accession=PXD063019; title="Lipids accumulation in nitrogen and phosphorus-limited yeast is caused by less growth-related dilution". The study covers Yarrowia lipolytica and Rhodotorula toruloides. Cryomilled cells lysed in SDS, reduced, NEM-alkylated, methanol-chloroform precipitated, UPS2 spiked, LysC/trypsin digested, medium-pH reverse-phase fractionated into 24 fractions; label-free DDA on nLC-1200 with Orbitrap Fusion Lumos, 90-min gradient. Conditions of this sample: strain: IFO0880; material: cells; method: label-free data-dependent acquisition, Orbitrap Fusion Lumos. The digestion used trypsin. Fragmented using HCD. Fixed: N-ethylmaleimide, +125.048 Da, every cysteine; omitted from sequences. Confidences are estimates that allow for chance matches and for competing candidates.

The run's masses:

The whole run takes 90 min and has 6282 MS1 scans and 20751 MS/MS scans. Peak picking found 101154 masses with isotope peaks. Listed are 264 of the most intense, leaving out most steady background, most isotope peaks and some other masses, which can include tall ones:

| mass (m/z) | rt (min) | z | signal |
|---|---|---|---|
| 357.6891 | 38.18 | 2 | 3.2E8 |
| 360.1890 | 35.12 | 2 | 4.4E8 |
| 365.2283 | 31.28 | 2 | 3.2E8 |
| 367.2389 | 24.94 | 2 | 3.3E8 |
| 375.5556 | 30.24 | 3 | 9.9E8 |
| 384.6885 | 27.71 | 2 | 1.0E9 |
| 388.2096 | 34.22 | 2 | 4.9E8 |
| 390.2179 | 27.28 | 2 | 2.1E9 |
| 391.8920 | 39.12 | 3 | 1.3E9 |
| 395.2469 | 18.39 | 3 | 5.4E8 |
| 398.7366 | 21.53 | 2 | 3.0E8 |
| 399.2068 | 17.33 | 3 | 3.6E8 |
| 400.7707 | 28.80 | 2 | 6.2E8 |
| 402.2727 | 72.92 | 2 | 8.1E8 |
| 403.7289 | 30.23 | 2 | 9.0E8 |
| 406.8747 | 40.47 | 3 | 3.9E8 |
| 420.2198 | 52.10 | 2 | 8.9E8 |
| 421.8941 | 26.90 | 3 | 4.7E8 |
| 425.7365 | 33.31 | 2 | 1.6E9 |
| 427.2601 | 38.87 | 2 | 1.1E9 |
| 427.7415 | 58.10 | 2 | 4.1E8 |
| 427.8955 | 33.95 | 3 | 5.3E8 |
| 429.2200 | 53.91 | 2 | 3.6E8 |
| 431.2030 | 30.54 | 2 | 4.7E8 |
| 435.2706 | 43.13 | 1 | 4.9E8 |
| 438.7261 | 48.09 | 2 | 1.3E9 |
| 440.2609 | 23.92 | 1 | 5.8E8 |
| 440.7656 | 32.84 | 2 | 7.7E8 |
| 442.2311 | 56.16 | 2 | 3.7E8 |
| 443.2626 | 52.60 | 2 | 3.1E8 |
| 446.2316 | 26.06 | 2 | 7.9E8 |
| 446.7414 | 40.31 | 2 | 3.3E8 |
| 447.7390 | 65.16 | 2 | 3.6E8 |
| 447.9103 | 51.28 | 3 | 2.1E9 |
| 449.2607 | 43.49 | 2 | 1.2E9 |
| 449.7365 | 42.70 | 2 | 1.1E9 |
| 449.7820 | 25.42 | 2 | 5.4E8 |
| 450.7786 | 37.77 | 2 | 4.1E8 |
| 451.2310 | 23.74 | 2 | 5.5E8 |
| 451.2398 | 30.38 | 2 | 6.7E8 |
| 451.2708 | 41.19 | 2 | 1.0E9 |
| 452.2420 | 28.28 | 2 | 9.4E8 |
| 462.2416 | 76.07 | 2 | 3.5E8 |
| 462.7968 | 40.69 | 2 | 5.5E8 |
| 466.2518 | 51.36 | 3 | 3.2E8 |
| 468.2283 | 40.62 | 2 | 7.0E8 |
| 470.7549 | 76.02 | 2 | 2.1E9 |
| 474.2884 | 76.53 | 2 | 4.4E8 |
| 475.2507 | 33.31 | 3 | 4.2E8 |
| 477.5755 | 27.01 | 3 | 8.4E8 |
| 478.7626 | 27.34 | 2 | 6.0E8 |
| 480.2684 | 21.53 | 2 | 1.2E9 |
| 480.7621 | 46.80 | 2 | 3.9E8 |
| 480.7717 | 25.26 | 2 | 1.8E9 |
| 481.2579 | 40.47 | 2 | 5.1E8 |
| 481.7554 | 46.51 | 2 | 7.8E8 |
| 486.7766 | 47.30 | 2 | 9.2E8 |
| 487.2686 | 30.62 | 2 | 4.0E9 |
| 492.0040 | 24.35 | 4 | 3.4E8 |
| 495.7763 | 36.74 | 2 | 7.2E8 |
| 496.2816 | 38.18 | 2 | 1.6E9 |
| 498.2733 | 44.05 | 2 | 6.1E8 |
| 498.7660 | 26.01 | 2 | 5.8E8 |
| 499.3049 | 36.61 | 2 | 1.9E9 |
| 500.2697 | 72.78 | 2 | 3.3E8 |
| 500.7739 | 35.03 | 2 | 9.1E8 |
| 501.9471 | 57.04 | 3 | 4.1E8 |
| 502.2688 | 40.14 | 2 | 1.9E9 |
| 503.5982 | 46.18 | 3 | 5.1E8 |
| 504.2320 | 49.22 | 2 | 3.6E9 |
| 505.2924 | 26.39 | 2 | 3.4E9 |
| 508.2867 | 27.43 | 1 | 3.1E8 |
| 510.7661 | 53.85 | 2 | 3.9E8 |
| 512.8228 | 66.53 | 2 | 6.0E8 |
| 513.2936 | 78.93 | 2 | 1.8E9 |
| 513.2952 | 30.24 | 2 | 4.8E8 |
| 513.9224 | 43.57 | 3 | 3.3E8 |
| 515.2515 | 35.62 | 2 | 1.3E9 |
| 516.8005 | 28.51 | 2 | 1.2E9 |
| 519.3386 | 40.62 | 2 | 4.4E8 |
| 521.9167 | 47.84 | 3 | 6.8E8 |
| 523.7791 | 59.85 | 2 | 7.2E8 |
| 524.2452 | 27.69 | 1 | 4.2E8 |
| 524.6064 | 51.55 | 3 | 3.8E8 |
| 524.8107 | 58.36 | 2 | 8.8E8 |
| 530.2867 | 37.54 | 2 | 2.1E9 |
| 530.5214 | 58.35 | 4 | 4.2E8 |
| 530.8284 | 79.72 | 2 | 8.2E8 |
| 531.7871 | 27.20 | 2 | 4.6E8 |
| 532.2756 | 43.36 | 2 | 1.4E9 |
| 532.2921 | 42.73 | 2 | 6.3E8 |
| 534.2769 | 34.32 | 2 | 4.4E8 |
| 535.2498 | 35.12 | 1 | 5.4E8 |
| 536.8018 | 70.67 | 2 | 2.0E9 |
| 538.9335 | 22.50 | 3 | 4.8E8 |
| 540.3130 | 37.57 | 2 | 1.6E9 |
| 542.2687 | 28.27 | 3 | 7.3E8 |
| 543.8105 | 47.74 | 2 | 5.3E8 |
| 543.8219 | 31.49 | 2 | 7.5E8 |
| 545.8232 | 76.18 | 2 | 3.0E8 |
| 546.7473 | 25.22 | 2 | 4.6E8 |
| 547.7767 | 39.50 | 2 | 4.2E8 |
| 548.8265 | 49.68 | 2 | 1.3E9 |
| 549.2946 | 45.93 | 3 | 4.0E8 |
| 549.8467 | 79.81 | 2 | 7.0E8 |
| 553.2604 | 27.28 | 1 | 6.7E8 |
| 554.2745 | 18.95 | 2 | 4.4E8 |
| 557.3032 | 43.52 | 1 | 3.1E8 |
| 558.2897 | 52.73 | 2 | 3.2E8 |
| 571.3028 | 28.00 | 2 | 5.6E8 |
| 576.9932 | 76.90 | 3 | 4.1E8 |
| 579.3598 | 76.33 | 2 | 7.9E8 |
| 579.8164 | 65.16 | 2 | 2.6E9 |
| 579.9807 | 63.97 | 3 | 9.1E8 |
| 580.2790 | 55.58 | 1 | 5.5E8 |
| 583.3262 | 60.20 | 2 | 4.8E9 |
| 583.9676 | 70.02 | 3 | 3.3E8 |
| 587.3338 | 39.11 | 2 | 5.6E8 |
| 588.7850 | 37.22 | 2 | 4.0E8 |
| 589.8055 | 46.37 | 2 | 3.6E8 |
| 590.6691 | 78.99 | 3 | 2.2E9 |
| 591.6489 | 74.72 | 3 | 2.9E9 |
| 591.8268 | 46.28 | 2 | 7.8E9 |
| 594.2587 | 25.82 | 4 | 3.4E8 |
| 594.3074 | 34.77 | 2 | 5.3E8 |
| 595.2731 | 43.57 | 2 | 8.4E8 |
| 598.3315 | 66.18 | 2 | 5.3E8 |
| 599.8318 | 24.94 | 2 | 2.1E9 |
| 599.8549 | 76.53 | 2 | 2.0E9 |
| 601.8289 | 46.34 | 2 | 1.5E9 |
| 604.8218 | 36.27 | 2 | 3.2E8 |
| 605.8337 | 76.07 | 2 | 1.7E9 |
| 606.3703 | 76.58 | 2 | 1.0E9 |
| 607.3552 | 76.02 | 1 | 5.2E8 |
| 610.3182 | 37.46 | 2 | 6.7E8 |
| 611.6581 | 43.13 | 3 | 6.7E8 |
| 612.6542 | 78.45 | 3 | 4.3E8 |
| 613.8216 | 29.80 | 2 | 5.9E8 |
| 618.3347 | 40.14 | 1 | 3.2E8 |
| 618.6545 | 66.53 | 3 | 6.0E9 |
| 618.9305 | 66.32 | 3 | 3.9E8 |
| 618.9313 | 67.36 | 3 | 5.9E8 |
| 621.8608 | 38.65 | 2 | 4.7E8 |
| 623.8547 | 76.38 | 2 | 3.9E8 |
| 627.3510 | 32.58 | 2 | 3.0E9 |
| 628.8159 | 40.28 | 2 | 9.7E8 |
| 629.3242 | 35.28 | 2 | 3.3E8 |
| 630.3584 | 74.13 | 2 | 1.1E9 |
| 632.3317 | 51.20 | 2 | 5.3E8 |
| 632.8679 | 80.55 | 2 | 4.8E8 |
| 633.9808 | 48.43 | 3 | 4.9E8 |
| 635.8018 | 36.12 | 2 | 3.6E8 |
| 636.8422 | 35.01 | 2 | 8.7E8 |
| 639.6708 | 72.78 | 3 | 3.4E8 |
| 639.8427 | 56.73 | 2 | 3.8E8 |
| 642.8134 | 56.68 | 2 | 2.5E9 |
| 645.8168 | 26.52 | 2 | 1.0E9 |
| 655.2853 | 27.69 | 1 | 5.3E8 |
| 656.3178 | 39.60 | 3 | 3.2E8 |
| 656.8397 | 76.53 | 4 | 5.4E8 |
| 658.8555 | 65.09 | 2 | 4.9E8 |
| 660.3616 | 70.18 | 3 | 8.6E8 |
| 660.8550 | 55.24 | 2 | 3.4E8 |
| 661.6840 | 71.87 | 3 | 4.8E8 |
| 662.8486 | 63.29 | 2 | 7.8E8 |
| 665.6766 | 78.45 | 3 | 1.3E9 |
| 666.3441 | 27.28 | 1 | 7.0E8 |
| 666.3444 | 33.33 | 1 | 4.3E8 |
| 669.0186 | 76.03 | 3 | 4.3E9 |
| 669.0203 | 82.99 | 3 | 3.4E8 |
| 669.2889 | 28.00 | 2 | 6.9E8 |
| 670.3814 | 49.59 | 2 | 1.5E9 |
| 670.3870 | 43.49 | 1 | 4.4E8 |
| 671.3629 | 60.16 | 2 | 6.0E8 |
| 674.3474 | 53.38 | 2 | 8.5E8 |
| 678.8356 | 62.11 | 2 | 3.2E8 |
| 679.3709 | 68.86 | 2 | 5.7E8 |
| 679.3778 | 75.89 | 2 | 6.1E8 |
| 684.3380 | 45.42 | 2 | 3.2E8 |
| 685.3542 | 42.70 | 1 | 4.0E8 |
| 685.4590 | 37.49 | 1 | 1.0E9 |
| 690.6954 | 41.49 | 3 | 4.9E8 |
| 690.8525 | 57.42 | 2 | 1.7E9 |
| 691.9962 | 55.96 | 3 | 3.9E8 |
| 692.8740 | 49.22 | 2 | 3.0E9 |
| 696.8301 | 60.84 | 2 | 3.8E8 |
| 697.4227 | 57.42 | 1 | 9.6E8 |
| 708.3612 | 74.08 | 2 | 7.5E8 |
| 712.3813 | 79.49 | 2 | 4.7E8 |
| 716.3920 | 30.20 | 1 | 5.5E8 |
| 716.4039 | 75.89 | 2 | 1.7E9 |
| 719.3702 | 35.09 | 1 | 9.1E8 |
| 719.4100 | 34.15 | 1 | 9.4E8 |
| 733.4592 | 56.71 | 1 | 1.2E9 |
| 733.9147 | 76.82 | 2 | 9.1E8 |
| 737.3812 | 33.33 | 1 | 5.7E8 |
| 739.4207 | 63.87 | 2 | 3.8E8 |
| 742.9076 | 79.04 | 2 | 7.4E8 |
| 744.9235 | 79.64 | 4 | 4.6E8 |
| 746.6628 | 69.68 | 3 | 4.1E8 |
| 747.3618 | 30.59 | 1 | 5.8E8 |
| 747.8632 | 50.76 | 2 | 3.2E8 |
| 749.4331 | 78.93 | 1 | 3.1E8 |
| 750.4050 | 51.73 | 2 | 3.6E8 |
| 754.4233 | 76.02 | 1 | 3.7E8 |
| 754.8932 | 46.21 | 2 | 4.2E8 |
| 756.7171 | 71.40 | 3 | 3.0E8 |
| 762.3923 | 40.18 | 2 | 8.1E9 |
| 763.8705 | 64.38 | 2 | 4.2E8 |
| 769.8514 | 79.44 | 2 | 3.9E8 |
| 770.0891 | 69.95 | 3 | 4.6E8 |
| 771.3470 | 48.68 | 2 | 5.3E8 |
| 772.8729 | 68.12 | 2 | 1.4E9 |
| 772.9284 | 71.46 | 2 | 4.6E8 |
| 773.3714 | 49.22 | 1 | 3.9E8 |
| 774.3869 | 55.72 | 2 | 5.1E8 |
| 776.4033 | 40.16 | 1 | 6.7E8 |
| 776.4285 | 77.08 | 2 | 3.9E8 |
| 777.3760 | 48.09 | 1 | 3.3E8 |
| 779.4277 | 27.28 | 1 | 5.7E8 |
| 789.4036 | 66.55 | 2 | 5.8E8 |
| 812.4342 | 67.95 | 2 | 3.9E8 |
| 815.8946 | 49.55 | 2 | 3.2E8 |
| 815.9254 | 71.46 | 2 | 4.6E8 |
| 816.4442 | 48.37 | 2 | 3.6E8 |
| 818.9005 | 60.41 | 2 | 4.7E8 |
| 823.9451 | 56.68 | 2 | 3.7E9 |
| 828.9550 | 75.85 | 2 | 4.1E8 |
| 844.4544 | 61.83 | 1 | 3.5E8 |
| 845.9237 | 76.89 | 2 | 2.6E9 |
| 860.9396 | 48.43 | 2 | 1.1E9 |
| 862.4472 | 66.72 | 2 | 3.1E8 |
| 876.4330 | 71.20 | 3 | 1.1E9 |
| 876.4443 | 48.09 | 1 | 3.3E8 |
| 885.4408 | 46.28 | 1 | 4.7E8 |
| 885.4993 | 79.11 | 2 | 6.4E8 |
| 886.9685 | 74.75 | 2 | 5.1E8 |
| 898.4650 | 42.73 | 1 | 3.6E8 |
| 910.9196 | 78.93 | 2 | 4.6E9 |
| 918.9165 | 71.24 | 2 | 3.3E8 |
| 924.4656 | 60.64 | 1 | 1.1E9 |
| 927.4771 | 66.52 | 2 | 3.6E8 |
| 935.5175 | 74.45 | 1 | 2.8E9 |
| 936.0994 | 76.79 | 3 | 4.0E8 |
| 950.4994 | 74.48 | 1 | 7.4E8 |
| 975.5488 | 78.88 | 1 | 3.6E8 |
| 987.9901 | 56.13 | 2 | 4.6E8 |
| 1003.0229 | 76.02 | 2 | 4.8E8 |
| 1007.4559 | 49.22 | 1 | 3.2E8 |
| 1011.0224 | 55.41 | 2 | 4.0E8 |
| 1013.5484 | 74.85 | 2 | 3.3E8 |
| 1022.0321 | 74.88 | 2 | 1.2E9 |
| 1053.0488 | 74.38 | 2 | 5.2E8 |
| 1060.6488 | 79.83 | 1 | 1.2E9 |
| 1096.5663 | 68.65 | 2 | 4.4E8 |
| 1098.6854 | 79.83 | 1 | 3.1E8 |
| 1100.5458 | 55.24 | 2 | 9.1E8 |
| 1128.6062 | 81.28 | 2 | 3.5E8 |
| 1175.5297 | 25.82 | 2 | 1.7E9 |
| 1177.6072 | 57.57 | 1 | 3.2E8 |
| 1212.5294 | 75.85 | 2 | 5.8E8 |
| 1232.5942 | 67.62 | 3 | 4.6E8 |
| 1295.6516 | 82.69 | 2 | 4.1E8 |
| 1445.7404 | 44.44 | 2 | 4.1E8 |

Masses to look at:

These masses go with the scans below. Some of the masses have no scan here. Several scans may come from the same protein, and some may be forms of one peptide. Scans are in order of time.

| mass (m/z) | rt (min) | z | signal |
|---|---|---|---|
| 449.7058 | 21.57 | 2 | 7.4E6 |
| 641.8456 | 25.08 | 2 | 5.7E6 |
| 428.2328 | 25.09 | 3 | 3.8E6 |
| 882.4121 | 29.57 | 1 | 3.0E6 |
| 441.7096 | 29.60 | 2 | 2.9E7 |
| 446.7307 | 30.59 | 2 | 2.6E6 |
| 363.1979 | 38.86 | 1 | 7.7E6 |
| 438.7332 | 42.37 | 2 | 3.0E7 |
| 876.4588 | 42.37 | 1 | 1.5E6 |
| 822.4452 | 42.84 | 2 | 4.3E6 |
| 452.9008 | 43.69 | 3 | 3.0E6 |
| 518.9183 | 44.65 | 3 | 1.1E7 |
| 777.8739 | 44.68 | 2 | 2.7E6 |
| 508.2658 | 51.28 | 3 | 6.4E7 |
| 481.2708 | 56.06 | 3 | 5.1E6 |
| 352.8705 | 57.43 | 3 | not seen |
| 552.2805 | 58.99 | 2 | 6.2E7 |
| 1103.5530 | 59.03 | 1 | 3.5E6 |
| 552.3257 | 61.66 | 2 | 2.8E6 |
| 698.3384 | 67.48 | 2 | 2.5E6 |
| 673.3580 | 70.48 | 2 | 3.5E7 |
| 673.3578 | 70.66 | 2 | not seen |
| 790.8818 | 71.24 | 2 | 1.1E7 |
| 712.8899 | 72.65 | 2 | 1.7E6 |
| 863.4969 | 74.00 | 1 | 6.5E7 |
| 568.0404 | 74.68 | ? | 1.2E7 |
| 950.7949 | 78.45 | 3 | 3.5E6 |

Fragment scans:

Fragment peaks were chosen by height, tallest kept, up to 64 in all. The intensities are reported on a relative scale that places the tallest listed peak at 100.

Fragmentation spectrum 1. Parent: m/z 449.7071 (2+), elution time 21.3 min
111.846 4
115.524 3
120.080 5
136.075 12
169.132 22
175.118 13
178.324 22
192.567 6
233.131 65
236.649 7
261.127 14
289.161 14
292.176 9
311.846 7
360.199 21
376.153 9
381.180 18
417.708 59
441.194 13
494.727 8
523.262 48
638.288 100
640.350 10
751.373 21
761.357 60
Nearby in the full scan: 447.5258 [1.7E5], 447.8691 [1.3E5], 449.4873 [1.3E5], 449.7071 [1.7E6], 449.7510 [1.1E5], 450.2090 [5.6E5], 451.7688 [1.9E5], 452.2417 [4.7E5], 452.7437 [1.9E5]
ID: M[+15.9949]LDYANR, probability 0.99
Source protein: Eukaryotic translation initiation factor 3 subunit C (NIP1, A0A2T0AEI7)
Peak annotations: {"immonium Y": 136.075, "y1": 175.118, "a2": 233.131, "b2": 261.127, "y2": 289.161, "y3": 360.199, "b3": 376.153, "parent-CH4SO^2": 417.708, "parent-NH3^2": 441.194, "y4": 523.262, "y5": 638.288, "y6": 751.373}

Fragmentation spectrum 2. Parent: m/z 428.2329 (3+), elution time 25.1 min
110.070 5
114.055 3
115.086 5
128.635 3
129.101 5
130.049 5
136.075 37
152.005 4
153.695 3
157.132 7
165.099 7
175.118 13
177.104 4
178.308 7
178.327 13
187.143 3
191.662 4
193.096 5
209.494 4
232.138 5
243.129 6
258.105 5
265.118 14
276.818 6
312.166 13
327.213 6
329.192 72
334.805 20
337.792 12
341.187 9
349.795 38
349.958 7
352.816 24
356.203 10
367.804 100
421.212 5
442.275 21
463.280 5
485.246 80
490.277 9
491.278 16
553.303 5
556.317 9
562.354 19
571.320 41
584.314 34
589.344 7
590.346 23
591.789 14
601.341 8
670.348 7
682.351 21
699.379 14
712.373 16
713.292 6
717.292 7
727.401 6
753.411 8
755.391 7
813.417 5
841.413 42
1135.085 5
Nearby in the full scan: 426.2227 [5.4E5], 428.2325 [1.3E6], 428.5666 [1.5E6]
ID: RQAEVQELPGR, probability 0.99
Source protein: Large ribosomal subunit protein eL42 (FGENESH: predicted gene_12.275, A0A0K3CKR0)
Peak annotations: {"y3^2": 165.099, "y1": 175.118, "y2": 232.138, "b4^2": 243.129, "y3-NH3": 312.166, "y3": 329.192, "y6-H2O^2": 341.187, "b3": 356.203, "b7^2": 421.212, "y4": 442.275, "b4": 485.246, "y5-H2O": 553.303, "a5": 556.317, "y5": 571.320, "b5": 584.314, "y6-NH3": 682.351, "y6": 699.379, "b6": 712.373, "a7": 813.417, "b7": 841.413}

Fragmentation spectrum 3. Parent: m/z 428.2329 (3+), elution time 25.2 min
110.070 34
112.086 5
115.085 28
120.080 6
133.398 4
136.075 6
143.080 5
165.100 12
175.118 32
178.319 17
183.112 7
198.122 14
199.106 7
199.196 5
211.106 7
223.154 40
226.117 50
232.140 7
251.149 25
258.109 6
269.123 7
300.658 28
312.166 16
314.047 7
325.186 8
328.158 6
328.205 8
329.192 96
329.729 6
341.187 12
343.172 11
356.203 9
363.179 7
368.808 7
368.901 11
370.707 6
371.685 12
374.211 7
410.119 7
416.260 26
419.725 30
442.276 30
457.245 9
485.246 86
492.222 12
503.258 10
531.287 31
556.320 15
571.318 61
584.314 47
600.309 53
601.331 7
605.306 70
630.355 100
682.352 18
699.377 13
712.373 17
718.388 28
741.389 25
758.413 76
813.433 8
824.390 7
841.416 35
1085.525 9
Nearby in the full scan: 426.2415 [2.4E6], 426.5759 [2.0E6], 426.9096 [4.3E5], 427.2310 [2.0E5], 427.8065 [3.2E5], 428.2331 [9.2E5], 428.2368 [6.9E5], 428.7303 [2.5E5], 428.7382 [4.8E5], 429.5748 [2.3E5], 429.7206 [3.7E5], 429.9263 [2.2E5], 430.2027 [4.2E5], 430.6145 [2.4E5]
Same precursor as scan 2 and at about the same time. The peaks in common include that scan's b7, y1, y2, y3, y3^2, y4, y5 and y6.
ID: RQAEVQELPGR, probability 0.99
Source protein: Large ribosomal subunit protein eL42 (FGENESH: predicted gene_12.275, A0A0K3CKR0)
Peak annotations: {"immonium R-NH3": 112.086, "y3^2": 165.100, "y1": 175.118, "y2": 232.140, "y3-NH3": 312.166, "a3": 328.205, "y3": 329.192, "y6-H2O^2": 341.187, "b3": 356.203, "y4": 442.276, "b4": 485.246, "a5": 556.320, "y5": 571.318, "b5": 584.314, "y6-NH3": 682.352, "y6": 699.377, "b6": 712.373, "b7-NH3": 824.390, "b7": 841.416}

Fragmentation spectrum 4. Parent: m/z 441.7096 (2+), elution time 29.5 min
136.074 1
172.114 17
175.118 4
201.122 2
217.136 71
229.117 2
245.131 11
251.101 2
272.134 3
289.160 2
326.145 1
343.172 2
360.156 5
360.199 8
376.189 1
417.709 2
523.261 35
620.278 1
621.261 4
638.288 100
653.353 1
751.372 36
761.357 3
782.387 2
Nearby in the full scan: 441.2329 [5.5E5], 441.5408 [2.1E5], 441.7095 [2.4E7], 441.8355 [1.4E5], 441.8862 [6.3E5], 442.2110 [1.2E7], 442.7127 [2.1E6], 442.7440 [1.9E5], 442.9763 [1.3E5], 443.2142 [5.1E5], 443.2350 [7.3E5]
Against scan 1, the neutral mass is about 16.00 Da lighter. The peaks in common include scan 1's y1, y2, y3, y4, y5 and y6. Shifted by that mass: that scan's b2 to 245.131, b3 to 360.156.
ID: MLDYANR, probability 0.99
Source protein: Eukaryotic translation initiation factor 3 subunit C (NIP1, A0A2T0AEI7)
Peak annotations: {"immonium Y": 136.074, "y1": 175.118, "int. LD-CO": 201.122, "a2": 217.136, "int. LD": 229.117, "b2": 245.131, "y2-NH3": 272.134, "y2": 289.160, "y3-NH3": 343.172, "b3": 360.156, "y3": 360.199, "y6^2": 376.189, "y4": 523.261, "y5-H2O": 620.278, "y5-NH3": 621.261, "y5": 638.288, "y6": 751.372}

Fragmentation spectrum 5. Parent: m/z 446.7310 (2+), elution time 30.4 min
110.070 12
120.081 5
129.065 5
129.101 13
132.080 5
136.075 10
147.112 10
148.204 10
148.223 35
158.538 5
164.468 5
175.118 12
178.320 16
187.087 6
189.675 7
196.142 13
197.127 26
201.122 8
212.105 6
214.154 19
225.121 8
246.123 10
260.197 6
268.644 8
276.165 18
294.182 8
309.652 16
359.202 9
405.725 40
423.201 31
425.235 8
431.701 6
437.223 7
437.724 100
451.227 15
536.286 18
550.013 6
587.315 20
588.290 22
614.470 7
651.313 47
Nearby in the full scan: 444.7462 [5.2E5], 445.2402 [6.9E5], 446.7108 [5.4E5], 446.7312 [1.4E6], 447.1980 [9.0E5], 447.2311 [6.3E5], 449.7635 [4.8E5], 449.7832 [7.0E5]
ID: QLDIM[+15.9949]TR, probability 0.99
Source protein: Uncharacterized protein (AAT19DRAFT_9835, A0A2T0A142)
Peak annotations: {"y1": 175.118, "a2": 214.154, "b2-NH3": 225.121, "y4^2": 268.644, "y2": 276.165, "y3-CH4SO": 359.202, "y3": 423.201, "parent-H2O^2": 437.724, "y4": 536.286, "y5-CH4SO": 587.315, "y5": 651.313}

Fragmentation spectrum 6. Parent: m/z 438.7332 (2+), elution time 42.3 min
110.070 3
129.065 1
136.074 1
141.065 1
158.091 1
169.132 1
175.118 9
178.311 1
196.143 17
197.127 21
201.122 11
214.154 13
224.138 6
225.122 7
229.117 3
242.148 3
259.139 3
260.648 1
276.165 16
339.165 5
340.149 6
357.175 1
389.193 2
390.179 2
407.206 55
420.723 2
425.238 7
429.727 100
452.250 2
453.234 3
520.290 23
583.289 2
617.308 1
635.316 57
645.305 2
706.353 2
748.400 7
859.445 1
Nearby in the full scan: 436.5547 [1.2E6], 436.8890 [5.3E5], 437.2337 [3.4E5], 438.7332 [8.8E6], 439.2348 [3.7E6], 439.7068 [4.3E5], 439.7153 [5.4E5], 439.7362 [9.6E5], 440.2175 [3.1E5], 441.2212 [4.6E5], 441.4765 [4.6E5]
Compared with scan 5, the neutral mass is about 16.00 Da lighter. Recurring here: that scan's y1 and y2. Moved by the same mass, divided by the ion's charge: that scan's y3 to 407.206, y4 to 520.290, y4^2 to 260.648, y5 to 635.316.
ID: QLDIMTR, probability 0.99
Source protein: Uncharacterized protein (AAT19DRAFT_9835, A0A2T0A142)
Peak annotations: {"y1-NH3": 158.091, "y1": 175.118, "int. LD-CO": 201.122, "a2": 214.154, "b2-H2O": 224.138, "b2-NH3": 225.122, "int. LD": 229.117, "b2": 242.148, "y2-NH3": 259.139, "y4^2": 260.648, "y2": 276.165, "b3-H2O": 339.165, "b3-NH3": 340.149, "b3": 357.175, "y3-H2O": 389.193, "y3-NH3": 390.179, "y3": 407.206, "parent-H2O^2": 429.727, "b4-H2O": 452.250, "b4-NH3": 453.234, "y4": 520.290, "b5-H2O": 583.289, "y5-H2O": 617.308, "y5": 635.316, "y6": 748.400}

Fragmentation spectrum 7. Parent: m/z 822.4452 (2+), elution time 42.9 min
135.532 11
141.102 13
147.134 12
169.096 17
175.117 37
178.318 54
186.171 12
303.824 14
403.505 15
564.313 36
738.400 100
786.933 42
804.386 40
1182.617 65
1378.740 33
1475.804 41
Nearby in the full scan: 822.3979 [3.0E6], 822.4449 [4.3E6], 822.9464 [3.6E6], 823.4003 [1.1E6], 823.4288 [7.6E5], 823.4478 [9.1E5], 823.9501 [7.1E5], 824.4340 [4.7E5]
ID: APPPVPQQGAPASLSAR, probability 0.90
Source protein: Uncharacterized protein (AAT19DRAFT_9835, A0A2T0A142)
Peak annotations: {"a2": 141.102, "b2": 169.096, "y1": 175.117, "y15^2": 738.400, "y16^2": 786.933, "y12": 1182.617, "y14": 1378.740, "y15": 1475.804}

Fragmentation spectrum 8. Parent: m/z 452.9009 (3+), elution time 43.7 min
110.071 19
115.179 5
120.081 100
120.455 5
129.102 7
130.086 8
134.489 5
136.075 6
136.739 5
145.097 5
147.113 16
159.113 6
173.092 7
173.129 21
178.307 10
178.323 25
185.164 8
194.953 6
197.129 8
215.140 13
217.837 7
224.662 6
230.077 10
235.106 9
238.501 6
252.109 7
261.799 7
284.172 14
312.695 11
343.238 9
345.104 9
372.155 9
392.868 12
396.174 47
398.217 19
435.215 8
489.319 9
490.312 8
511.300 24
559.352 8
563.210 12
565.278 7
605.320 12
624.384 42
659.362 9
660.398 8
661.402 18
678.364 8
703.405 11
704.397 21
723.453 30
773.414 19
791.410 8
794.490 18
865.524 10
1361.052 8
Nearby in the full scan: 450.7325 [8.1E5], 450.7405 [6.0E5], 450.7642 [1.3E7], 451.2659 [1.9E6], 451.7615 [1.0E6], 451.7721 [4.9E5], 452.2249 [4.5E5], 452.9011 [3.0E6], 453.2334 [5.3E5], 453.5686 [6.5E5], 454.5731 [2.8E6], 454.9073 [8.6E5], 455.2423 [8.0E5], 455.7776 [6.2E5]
ID: FDDNAAVLINHK, probability 0.99
Source protein: Large ribosomal subunit protein uL14m (RHTO0S_18e01926g, A0A061BEW8)
Peak annotations: {"immonium H": 110.071, "immonium F": 120.081, "y1-H2O": 129.102, "y1-NH3": 130.086, "y1": 147.113, "int. DN": 230.077, "a2": 235.106, "int. NH": 252.109, "y2": 284.172, "y5^2": 312.695, "int. DDN": 345.104, "int. DNAA": 372.155, "y3": 398.217, "y4": 511.300, "b5": 563.210, "y11^2": 605.320, "y5": 624.384, "y6": 723.453, "y7": 794.490, "y8": 865.524}

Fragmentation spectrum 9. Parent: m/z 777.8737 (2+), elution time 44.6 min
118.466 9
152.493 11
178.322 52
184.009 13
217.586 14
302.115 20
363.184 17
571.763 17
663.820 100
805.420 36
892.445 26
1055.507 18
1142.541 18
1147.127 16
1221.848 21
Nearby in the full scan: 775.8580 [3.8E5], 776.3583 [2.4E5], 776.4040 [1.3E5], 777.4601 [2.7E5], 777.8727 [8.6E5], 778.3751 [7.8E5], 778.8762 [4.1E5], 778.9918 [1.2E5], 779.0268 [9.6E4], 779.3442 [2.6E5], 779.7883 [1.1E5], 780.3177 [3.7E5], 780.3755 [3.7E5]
ID: LDPSSYSPEEFRK, probability 0.90
Source protein: Hemerythrin-like domain-containing protein (AAT19DRAFT_15567, A0A2T0A7L6)
Peak annotations: {"y9^2": 571.763, "y11^2": 663.820, "y6": 805.420, "y7": 892.445, "y8": 1055.507, "y9": 1142.541}

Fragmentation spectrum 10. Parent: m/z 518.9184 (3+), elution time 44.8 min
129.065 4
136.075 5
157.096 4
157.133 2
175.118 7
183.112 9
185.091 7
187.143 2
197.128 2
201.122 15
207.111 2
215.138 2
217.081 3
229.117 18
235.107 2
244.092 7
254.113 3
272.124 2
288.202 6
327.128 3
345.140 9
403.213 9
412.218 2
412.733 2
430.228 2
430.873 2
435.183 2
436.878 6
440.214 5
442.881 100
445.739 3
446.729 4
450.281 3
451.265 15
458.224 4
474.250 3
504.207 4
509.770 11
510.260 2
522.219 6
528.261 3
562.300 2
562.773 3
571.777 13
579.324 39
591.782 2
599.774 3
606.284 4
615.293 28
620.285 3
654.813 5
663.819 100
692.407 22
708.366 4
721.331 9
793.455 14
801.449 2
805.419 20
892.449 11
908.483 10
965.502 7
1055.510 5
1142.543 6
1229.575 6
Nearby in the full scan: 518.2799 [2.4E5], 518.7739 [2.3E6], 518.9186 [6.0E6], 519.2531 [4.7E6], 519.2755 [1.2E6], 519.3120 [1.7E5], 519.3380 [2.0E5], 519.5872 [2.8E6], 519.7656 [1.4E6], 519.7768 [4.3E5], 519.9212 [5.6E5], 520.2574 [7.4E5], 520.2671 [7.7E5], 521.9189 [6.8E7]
The same neutral mass as scan 9, at another charge and at about the same time. The peaks in common include scan 9's y6, y7, y8, y9, y9^2 and y11^2.
ID: LDPSSYSPEEFRK, probability 0.99
Source protein: Hemerythrin-like domain-containing protein (AAT19DRAFT_15567, A0A2T0A7L6)
Peak annotations: {"immonium Y": 136.075, "int. PS-CO": 157.096, "int. PS": 185.091, "a2": 201.122, "b2": 229.117, "int. PSS-H2O": 254.113, "int. PSS": 272.124, "y6^2": 403.213, "y11^3": 442.881, "y7^2": 446.729, "y3": 450.281, "int. PSSYS": 522.219, "y8^2": 528.261, "y4-NH3": 562.300, "y9-H2O^2": 562.773, "y9^2": 571.777, "y4": 579.324, "y10-H2O^2": 606.284, "y10^2": 615.293, "y11-H2O^2": 654.813, "y11^2": 663.819, "y5": 708.366, "y12^2": 721.331, "y6": 805.419, "y7": 892.449, "y8": 1055.510, "y9": 1142.543, "y10": 1229.575}
Probable second peptide in the scan: AGDTLQYLR (2+), giving b2 129.065, y1 175.118, b3 244.092, y2 288.202, b4 345.140, y3 451.265, b5 458.224, y5 692.407, y6 793.455, y7 908.483, y8 965.502

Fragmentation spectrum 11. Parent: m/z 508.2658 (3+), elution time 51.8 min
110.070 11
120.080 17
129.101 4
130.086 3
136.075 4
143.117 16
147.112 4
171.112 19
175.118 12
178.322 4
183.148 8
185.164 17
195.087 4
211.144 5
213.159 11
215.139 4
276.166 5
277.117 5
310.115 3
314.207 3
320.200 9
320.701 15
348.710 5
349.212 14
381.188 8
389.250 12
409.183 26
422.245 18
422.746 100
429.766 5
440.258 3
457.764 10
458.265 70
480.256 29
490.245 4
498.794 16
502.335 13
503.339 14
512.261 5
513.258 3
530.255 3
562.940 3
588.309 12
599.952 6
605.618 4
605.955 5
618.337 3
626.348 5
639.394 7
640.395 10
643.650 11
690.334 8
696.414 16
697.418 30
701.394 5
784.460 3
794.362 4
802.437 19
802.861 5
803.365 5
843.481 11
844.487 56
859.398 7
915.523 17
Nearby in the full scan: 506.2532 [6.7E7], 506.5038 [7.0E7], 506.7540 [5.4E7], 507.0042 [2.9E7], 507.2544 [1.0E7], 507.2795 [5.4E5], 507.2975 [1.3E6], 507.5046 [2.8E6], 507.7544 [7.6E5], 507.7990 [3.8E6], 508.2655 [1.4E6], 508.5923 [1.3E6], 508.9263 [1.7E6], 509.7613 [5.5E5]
ID: unidentified

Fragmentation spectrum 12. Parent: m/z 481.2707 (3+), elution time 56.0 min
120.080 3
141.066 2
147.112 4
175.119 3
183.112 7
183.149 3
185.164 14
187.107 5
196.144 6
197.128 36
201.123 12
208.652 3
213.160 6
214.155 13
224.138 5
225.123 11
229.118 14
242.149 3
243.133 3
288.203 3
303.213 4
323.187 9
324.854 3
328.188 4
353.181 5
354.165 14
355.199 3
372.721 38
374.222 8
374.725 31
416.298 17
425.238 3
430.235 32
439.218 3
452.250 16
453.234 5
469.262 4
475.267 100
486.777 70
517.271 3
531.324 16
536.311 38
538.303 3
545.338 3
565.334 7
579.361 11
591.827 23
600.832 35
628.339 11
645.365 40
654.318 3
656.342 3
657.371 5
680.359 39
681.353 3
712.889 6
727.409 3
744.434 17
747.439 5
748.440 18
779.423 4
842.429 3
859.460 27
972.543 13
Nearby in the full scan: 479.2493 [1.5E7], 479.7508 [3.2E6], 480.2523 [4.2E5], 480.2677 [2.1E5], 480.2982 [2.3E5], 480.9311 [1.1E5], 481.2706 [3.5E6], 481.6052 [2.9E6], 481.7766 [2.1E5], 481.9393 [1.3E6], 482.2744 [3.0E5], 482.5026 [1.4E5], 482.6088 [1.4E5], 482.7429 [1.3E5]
ID: QLEVLDVNDIRK, probability 0.99
Source protein: Nucleoporin Nup120/160-domain containing protein (FGENESH: predicted gene_9.395, A0A0K3CJT4)
Peak annotations: {"y1": 147.112, "int. VL-CO": 185.164, "int. EV-CO": 201.123, "y3^2": 208.652, "int. VL": 213.160, "a2": 214.155, "b2-H2O": 224.138, "b2-NH3": 225.123, "int. EV": 229.118, "b2": 242.149, "int. LE": 243.133, "y2": 303.213, "y5^2": 323.187, "int. VLD": 328.188, "b3-H2O": 353.181, "b3-NH3": 354.165, "y6^2": 372.721, "y3": 416.298, "y7^2": 430.235, "b4-H2O": 452.250, "b4-NH3": 453.234, "parent-H2O^3": 475.267, "y8^2": 486.777, "y4": 531.324, "y9^2": 536.311, "b5-H2O": 565.334, "y10-H2O^2": 591.827, "y10^2": 600.832, "y5-NH3": 628.339, "y5": 645.365, "y11^2": 657.371, "b6-H2O": 680.359, "y6-NH3": 727.409, "y6": 744.434, "b7-H2O": 779.423, "y7-NH3": 842.429, "y7": 859.460, "y8": 972.543}

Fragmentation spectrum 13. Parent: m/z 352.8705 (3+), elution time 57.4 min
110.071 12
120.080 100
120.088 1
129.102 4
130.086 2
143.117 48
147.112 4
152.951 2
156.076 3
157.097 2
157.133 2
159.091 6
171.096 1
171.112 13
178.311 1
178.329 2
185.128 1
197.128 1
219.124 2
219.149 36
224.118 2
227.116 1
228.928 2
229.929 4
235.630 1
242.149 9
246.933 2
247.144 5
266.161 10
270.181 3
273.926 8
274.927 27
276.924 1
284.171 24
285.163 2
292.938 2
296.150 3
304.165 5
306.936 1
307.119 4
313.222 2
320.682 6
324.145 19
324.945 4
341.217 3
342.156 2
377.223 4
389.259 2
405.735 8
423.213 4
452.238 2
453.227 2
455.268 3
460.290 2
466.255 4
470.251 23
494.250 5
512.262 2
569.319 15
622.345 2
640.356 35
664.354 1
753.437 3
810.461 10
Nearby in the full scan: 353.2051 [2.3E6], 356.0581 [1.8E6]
ID: FVGLAVWHK, probability 0.99
Source protein: Acyl-CoA N-acyltransferase (FGENESH: predicted gene_7.71, A0A0K3CH26)
Peak annotations: {"immonium H": 110.071, "immonium F": 120.080, "y1-H2O": 129.102, "y1-NH3": 130.086, "int. GL-CO": 143.117, "y1": 147.112, "int. VG": 157.097, "int. LA-CO": 157.133, "immonium W": 159.091, "int. GL": 171.112, "int. LA": 185.128, "a2": 219.149, "y3-NH3^2": 227.116, "y3^2": 235.630, "int. GLA": 242.149, "b2": 247.144, "y2-H2O": 266.161, "int. VGL": 270.181, "y2": 284.171, "y4^2": 285.163, "int. WH-CO": 296.150, "b3": 304.165, "y5^2": 320.682, "int. WH": 324.145, "int. VGLA": 341.217, "y6^2": 377.223, "y7^2": 405.735, "int. VWH": 423.213, "y3-H2O": 452.238, "y3-NH3": 453.227, "y8^2": 455.268, "y3": 470.251, "int. AVWH": 494.250, "y4": 569.319, "y5": 640.356, "y6": 753.437, "y7": 810.461}

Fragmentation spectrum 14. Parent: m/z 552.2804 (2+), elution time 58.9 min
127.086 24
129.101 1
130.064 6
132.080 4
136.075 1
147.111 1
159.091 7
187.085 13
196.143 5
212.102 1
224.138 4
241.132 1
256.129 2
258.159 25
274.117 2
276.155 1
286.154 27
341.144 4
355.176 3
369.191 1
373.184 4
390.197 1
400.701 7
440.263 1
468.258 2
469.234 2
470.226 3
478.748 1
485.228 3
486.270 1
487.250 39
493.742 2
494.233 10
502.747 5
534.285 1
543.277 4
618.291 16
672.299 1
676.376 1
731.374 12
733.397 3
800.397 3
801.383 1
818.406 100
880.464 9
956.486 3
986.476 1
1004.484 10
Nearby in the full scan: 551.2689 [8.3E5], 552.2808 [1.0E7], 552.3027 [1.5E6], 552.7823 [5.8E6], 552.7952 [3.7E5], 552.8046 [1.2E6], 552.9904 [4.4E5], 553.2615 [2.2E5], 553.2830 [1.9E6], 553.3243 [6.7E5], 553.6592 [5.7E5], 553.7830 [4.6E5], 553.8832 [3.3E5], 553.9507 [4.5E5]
ID: VWSLMPNEK, probability 0.99
Source protein: Eukaryotic translation initiation factor 3 subunit C (NIP1, A0A2T0AEI7)
Peak annotations: {"y1-H2O": 129.101, "y1": 147.111, "immonium W": 159.091, "int. PN": 212.102, "a2": 258.159, "int. WS": 274.117, "y2": 276.155, "b2": 286.154, "int. PNE": 341.144, "b3-H2O": 355.176, "b3": 373.184, "y3": 390.197, "y7-H2O^2": 400.701, "b4-H2O": 468.258, "y4-NH3": 470.226, "b4": 486.270, "y4": 487.250, "y8-H2O^2": 493.742, "y8-NH3^2": 494.233, "y8^2": 502.747, "parent-H2O^2": 543.277, "y5": 618.291, "y6": 731.374, "y7-H2O": 800.397, "y7-NH3": 801.383, "y7": 818.406, "y8-H2O": 986.476, "y8": 1004.484}

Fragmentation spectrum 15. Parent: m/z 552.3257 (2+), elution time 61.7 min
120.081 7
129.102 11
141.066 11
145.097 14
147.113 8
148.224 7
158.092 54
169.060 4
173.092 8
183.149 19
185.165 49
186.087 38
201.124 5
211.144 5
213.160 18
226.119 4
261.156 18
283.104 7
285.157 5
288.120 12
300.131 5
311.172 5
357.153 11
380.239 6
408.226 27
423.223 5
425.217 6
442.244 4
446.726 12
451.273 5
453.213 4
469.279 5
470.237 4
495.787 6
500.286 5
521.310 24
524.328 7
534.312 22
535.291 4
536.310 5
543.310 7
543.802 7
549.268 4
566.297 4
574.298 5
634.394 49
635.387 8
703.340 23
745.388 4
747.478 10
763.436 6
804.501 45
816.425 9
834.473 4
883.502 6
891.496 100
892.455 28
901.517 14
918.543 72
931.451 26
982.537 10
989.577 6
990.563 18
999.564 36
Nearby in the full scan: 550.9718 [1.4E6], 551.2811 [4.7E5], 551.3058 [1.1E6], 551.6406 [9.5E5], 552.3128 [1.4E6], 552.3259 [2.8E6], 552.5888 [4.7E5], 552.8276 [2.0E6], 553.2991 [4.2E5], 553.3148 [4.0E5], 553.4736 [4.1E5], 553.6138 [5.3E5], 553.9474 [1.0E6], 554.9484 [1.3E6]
ID: IVGAQVLFEK, probability 0.99
Source protein: Eukaryotic translation initiation factor 3 subunit C (NIP1, A0A2T0AEI7)
Peak annotations: {"immonium F": 120.081, "y1-H2O": 129.102, "y1": 147.113, "a2": 185.165, "b2": 213.160, "y3": 423.223, "b5-H2O": 451.273, "b5": 469.279, "y9^2": 495.787, "y4": 536.310, "y5": 635.387, "y6": 763.436, "y7": 834.473, "y8": 891.496, "y9": 990.563}

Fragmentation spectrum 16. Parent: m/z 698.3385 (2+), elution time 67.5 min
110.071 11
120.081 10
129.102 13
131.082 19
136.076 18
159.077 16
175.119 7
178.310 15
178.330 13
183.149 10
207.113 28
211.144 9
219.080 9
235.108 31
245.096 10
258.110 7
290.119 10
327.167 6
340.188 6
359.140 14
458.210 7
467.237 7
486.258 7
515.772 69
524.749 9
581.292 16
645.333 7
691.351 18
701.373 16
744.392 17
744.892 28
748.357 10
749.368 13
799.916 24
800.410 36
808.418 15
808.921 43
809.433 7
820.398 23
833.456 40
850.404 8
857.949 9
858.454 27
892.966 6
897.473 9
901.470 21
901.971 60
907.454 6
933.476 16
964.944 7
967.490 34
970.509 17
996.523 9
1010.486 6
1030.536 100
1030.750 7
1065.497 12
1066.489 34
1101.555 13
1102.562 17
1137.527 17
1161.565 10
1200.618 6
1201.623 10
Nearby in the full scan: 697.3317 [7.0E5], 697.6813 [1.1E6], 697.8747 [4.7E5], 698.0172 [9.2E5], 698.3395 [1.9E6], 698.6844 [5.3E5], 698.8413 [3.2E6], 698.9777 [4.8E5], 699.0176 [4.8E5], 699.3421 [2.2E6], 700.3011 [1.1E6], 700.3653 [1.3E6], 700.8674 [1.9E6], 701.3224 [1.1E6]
ID: AYMPLESWTAAR, probability 0.99
Source protein: Eukaryotic translation initiation factor 3 subunit C (NIP1, A0A2T0AEI7)
Peak annotations: {"immonium Y": 136.076, "y1": 175.119, "a2": 207.113, "b2": 235.108, "int. PLE": 340.188, "y8^2": 467.237, "y9^2": 515.772, "y10^2": 581.292, "y6": 691.351, "y7": 820.398, "y8": 933.476, "y9": 1030.536, "y10": 1161.565}

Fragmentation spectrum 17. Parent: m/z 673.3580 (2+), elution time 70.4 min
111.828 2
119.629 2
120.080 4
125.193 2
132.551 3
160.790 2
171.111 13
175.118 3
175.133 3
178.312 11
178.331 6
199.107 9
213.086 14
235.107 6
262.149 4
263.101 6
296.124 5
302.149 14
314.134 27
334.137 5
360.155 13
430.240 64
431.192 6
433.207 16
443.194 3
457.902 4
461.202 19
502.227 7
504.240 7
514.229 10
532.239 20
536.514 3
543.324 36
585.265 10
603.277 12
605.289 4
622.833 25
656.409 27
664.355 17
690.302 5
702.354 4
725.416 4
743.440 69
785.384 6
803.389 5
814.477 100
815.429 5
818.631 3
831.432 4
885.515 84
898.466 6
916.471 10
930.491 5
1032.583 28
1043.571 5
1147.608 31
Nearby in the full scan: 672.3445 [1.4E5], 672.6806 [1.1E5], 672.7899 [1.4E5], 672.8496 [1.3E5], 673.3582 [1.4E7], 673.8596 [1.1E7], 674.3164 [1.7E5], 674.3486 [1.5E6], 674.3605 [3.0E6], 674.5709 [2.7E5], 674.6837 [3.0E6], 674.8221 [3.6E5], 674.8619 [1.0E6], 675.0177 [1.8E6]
ID: TPDFAASLLPASR, probability 0.99
Source protein: Nucleoporin Nup120/160-domain containing protein (FGENESH: predicted gene_9.395, A0A0K3CJT4)
Peak annotations: {"immonium F": 120.080, "a2": 171.111, "y1": 175.118, "b2": 199.107, "int. PD": 213.086, "int. DF-CO": 235.107, "y2": 262.149, "int. DF": 263.101, "b3-H2O": 296.124, "b3": 314.134, "int. DFA": 334.137, "int. PDF": 360.155, "y4": 430.240, "int. PDFA": 431.192, "a4": 433.207, "b4-H2O": 443.194, "b4": 461.202, "int. PDFAA": 502.227, "a5": 504.240, "b5-H2O": 514.229, "b5": 532.239, "y5": 543.324, "b6-H2O": 585.265, "b6": 603.277, "y12^2": 622.833, "y6": 656.409, "parent-H2O^2": 664.355, "b7": 690.302, "y7": 743.440, "b8-H2O": 785.384, "b8": 803.389, "y8": 814.477, "y9": 885.515, "b9-H2O": 898.466, "b9": 916.471, "y10": 1032.583, "y11": 1147.608}

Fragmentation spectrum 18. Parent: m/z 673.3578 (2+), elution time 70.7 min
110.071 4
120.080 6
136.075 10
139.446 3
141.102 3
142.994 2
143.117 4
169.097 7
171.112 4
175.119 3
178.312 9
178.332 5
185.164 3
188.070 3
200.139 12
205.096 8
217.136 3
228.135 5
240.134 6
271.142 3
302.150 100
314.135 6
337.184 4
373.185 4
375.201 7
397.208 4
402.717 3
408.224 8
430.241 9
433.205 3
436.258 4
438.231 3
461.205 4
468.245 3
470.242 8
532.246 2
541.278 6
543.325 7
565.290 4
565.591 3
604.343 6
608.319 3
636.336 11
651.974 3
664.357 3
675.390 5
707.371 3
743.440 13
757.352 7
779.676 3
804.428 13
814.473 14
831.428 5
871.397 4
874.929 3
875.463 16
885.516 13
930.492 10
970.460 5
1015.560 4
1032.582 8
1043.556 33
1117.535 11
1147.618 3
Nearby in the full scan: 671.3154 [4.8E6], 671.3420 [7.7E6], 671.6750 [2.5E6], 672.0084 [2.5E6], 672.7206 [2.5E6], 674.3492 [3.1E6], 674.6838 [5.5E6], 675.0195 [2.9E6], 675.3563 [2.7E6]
Same precursor as scan 17 and at about the same time. Shared peaks include scan 17's y1, y4, y5, y7, y8, y9, y10 and y11.
ID: TPDFAASLLPASR, probability 0.99
Source protein: Nucleoporin Nup120/160-domain containing protein (FGENESH: predicted gene_9.395, A0A0K3CJT4)
Peak annotations: {"immonium F": 120.080, "a2": 171.112, "y1": 175.119, "b3": 314.135, "y4": 430.241, "a4": 433.205, "b4": 461.205, "y5": 543.325, "parent-H2O^2": 664.357, "y7": 743.440, "y8": 814.473, "y9": 885.516, "y10-NH3": 1015.560, "y10": 1032.582, "y11": 1147.618}

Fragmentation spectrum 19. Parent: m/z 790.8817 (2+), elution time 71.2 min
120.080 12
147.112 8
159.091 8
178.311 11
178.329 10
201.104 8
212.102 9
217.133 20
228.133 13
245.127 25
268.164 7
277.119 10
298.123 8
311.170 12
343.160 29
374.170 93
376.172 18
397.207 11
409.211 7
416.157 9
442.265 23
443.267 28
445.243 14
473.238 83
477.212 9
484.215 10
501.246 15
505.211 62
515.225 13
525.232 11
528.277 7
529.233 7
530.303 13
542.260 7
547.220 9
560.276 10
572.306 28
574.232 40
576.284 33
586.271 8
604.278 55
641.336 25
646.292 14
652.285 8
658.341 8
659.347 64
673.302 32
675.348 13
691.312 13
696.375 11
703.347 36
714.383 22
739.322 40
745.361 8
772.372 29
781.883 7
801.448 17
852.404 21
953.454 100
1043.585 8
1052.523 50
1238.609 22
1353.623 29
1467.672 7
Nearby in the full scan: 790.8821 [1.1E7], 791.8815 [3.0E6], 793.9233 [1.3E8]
ID: INDWVTISNEFDK, probability 0.99
Source protein: Eukaryotic translation initiation factor 3 subunit C (NIP1, A0A2T0AEI7)
Peak annotations: {"immonium F": 120.080, "y1": 147.112, "immonium W": 159.091, "b2": 228.133, "b3": 343.160, "y3": 409.211, "int. NDW": 416.157, "a4": 501.246, "int. NDWV": 515.225, "b4": 529.233, "y5": 652.285, "y6": 739.322, "parent-H2O^2": 781.883, "y7": 852.404, "y8": 953.454, "y9": 1052.523, "y10": 1238.609, "y11": 1353.623, "y12": 1467.672}

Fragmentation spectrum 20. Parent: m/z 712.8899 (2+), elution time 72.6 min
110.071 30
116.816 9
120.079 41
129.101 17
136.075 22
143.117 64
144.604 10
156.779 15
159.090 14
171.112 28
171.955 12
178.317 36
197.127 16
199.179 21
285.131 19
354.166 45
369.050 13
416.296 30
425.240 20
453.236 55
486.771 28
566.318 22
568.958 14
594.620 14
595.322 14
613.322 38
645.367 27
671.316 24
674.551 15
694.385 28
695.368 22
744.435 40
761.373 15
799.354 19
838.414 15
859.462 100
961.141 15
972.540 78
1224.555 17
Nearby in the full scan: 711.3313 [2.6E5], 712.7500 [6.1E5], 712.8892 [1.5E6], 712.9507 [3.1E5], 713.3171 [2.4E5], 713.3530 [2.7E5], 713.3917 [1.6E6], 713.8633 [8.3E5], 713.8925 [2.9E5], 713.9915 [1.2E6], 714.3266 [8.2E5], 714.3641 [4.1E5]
Against scan 12, the neutral mass is about 17.03 Da lighter. The peaks in common include scan 12's y3, y5, y6, y7 and y8.
ID: [-17.0265]-QLEVLDVNDIRK, probability 0.99
Source protein: Nucleoporin Nup120/160-domain containing protein (FGENESH: predicted gene_9.395, A0A0K3CJT4)
Peak annotations: {"y1-H2O": 129.101, "a2": 197.127, "b3": 354.166, "y3": 416.296, "a4": 425.240, "b4": 453.236, "b5": 566.318, "y5": 645.367, "y6": 744.435, "y7": 859.462, "y8": 972.540}

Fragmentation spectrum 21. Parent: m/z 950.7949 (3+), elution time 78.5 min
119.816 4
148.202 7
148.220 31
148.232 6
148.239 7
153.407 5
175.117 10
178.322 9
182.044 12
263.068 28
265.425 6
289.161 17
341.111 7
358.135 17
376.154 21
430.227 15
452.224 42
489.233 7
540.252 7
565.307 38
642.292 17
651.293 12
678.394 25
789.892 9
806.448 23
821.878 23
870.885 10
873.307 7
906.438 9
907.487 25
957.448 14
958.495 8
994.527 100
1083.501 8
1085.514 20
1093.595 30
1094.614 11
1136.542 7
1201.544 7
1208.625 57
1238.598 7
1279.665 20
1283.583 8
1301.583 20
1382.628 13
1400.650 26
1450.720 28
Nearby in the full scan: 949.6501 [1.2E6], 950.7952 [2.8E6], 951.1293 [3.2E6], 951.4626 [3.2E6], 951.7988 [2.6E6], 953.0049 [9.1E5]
ID: DM[+15.9949]LLMSHLQDTVGNADVSTQILYNR, probability 0.99
Source protein: Eukaryotic translation initiation factor 3 subunit C (NIP1, A0A2T0AEI7)
Peak annotations: {"y1": 175.117, "b2": 263.068, "y2": 289.161, "int. GNAD": 358.135, "b3": 376.154, "int. STQI": 430.227, "y3": 452.224, "b4": 489.233, "y4": 565.307, "b11-H2O^2": 642.292, "b11^2": 651.293, "y5": 678.394, "y6": 806.448, "b15^2": 821.878, "b16-NH3^2": 870.885, "y7": 907.487, "b8": 957.448, "y8": 994.527, "b9": 1085.514, "y9": 1093.595, "b10-CH4SO": 1136.542, "y10": 1208.625, "y11": 1279.665, "b11-H2O": 1283.583, "b11": 1301.583, "b12-H2O": 1382.628, "b12": 1400.650, "y13": 1450.720}

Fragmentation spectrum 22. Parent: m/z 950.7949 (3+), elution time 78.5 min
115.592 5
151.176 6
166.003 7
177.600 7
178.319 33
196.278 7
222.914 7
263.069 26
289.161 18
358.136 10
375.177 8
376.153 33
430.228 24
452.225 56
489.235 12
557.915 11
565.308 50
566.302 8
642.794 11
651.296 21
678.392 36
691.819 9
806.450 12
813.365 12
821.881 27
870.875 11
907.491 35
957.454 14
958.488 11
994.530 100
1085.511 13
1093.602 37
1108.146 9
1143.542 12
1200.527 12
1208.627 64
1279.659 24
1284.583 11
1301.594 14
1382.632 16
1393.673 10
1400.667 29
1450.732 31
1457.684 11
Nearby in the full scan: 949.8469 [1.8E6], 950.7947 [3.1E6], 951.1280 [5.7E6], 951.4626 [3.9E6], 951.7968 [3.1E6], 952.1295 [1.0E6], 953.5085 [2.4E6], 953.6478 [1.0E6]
Same precursor as scan 21 and at about the same time. Shared peaks include that scan's y5, y6, y7, y8, y9, y10, y11 and y13.
ID: DM[+15.9949]LLMSHLQDTVGNADVSTQILYNR, probability 0.99
Source protein: Eukaryotic translation initiation factor 3 subunit C (NIP1, A0A2T0AEI7)
Peak annotations: {"b2": 263.069, "y2": 289.161, "int. GNAD": 358.136, "b3": 376.153, "int. STQI": 430.228, "y3": 452.225, "b4": 489.235, "y4": 565.308, "b11^2": 651.296, "y5": 678.392, "b12-H2O^2": 691.819, "y6": 806.450, "b15-NH3^2": 813.365, "b15^2": 821.881, "b16-NH3^2": 870.875, "y7": 907.491, "b8": 957.454, "y8": 994.530, "b9": 1085.511, "y9": 1093.602, "b21^2": 1143.542, "b10": 1200.527, "y10": 1208.627, "y11": 1279.659, "b11": 1301.594, "b12-H2O": 1382.632, "b13-CH4SO": 1393.673, "b12": 1400.667, "y13": 1450.732, "b13": 1457.684}

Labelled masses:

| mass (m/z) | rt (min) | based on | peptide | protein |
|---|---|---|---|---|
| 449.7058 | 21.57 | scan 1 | M[+15.9949]LDYANR | NIP1 |
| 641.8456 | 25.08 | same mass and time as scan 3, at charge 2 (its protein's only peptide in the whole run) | RQAEVQELPGR | Large ribosomal subunit protein eL42 (A0A0K3CKR0) (rests on one peptide) |
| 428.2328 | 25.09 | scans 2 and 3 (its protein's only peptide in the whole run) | RQAEVQELPGR | Large ribosomal subunit protein eL42 (A0A0K3CKR0) (rests on one peptide) |
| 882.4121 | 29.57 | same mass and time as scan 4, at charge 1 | MLDYANR | NIP1 |
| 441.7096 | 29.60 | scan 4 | MLDYANR | NIP1 |
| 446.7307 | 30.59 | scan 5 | QLDIM[+15.9949]TR | Uncharacterized protein (A0A2T0A142) |
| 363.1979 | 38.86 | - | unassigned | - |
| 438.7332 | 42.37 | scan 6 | QLDIMTR | Uncharacterized protein (A0A2T0A142) |
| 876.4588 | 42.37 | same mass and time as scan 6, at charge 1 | QLDIMTR | Uncharacterized protein (A0A2T0A142) |
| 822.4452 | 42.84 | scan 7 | APPPVPQQGAPASLSAR | Uncharacterized protein (A0A2T0A142) |
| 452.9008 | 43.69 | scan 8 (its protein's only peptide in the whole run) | FDDNAAVLINHK | Large ribosomal subunit protein uL14m (A0A061BEW8) (rests on one peptide) |
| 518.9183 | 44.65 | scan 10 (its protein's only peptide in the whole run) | LDPSSYSPEEFRK | Hemerythrin-like domain-containing protein (A0A2T0A7L6) (rests on one peptide) |
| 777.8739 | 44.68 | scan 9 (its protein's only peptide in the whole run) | LDPSSYSPEEFRK | Hemerythrin-like domain-containing protein (A0A2T0A7L6) (rests on one peptide) |
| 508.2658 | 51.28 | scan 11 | unassigned | - |
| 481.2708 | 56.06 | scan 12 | QLEVLDVNDIRK | Nucleoporin Nup120/160-domain containing protein (A0A0K3CJT4) |
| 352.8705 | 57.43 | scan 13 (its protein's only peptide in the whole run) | FVGLAVWHK | Acyl-CoA N-acyltransferase (A0A0K3CH26) (rests on one peptide) |
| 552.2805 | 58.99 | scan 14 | VWSLMPNEK | NIP1 |
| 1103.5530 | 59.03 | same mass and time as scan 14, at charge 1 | VWSLMPNEK | NIP1 |
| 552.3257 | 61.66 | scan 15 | IVGAQVLFEK | NIP1 |
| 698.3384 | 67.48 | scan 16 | AYMPLESWTAAR | NIP1 |
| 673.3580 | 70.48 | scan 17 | TPDFAASLLPASR | Nucleoporin Nup120/160-domain containing protein (A0A0K3CJT4) |
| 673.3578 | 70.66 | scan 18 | TPDFAASLLPASR | Nucleoporin Nup120/160-domain containing protein (A0A0K3CJT4) |
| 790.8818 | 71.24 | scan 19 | INDWVTISNEFDK | NIP1 |
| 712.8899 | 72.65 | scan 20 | [-17.0265]-QLEVLDVNDIRK | Nucleoporin Nup120/160-domain containing protein (A0A0K3CJT4) |
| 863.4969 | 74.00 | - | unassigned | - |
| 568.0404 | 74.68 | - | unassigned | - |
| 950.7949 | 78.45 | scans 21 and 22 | DM[+15.9949]LLMSHLQDTVGNADVSTQILYNR | NIP1 |

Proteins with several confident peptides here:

- Scans 1, 4, 14, 15, 16, 19, 21 and 22: 6 peptides of Eukaryotic translation initiation factor 3 subunit C (NIP1, A0A2T0AEI7). These scans cover residues 59-71, 268-279, 364-373, 472-496, 605-611 and 649-657 of its 834 residues.
- Scans 5, 6 and 7: 2 peptides of Uncharacterized protein (AAT19DRAFT_9835, A0A2T0A142). These scans cover residues 6-22 and 785-791 of its 1269 residues.
- Scans 12, 17, 18 and 20: 2 peptides of Nucleoporin Nup120/160-domain containing protein (FGENESH: predicted gene_9.395, A0A0K3CJT4). These scans cover residues 973-985 and 1332-1343 of its 1580 residues.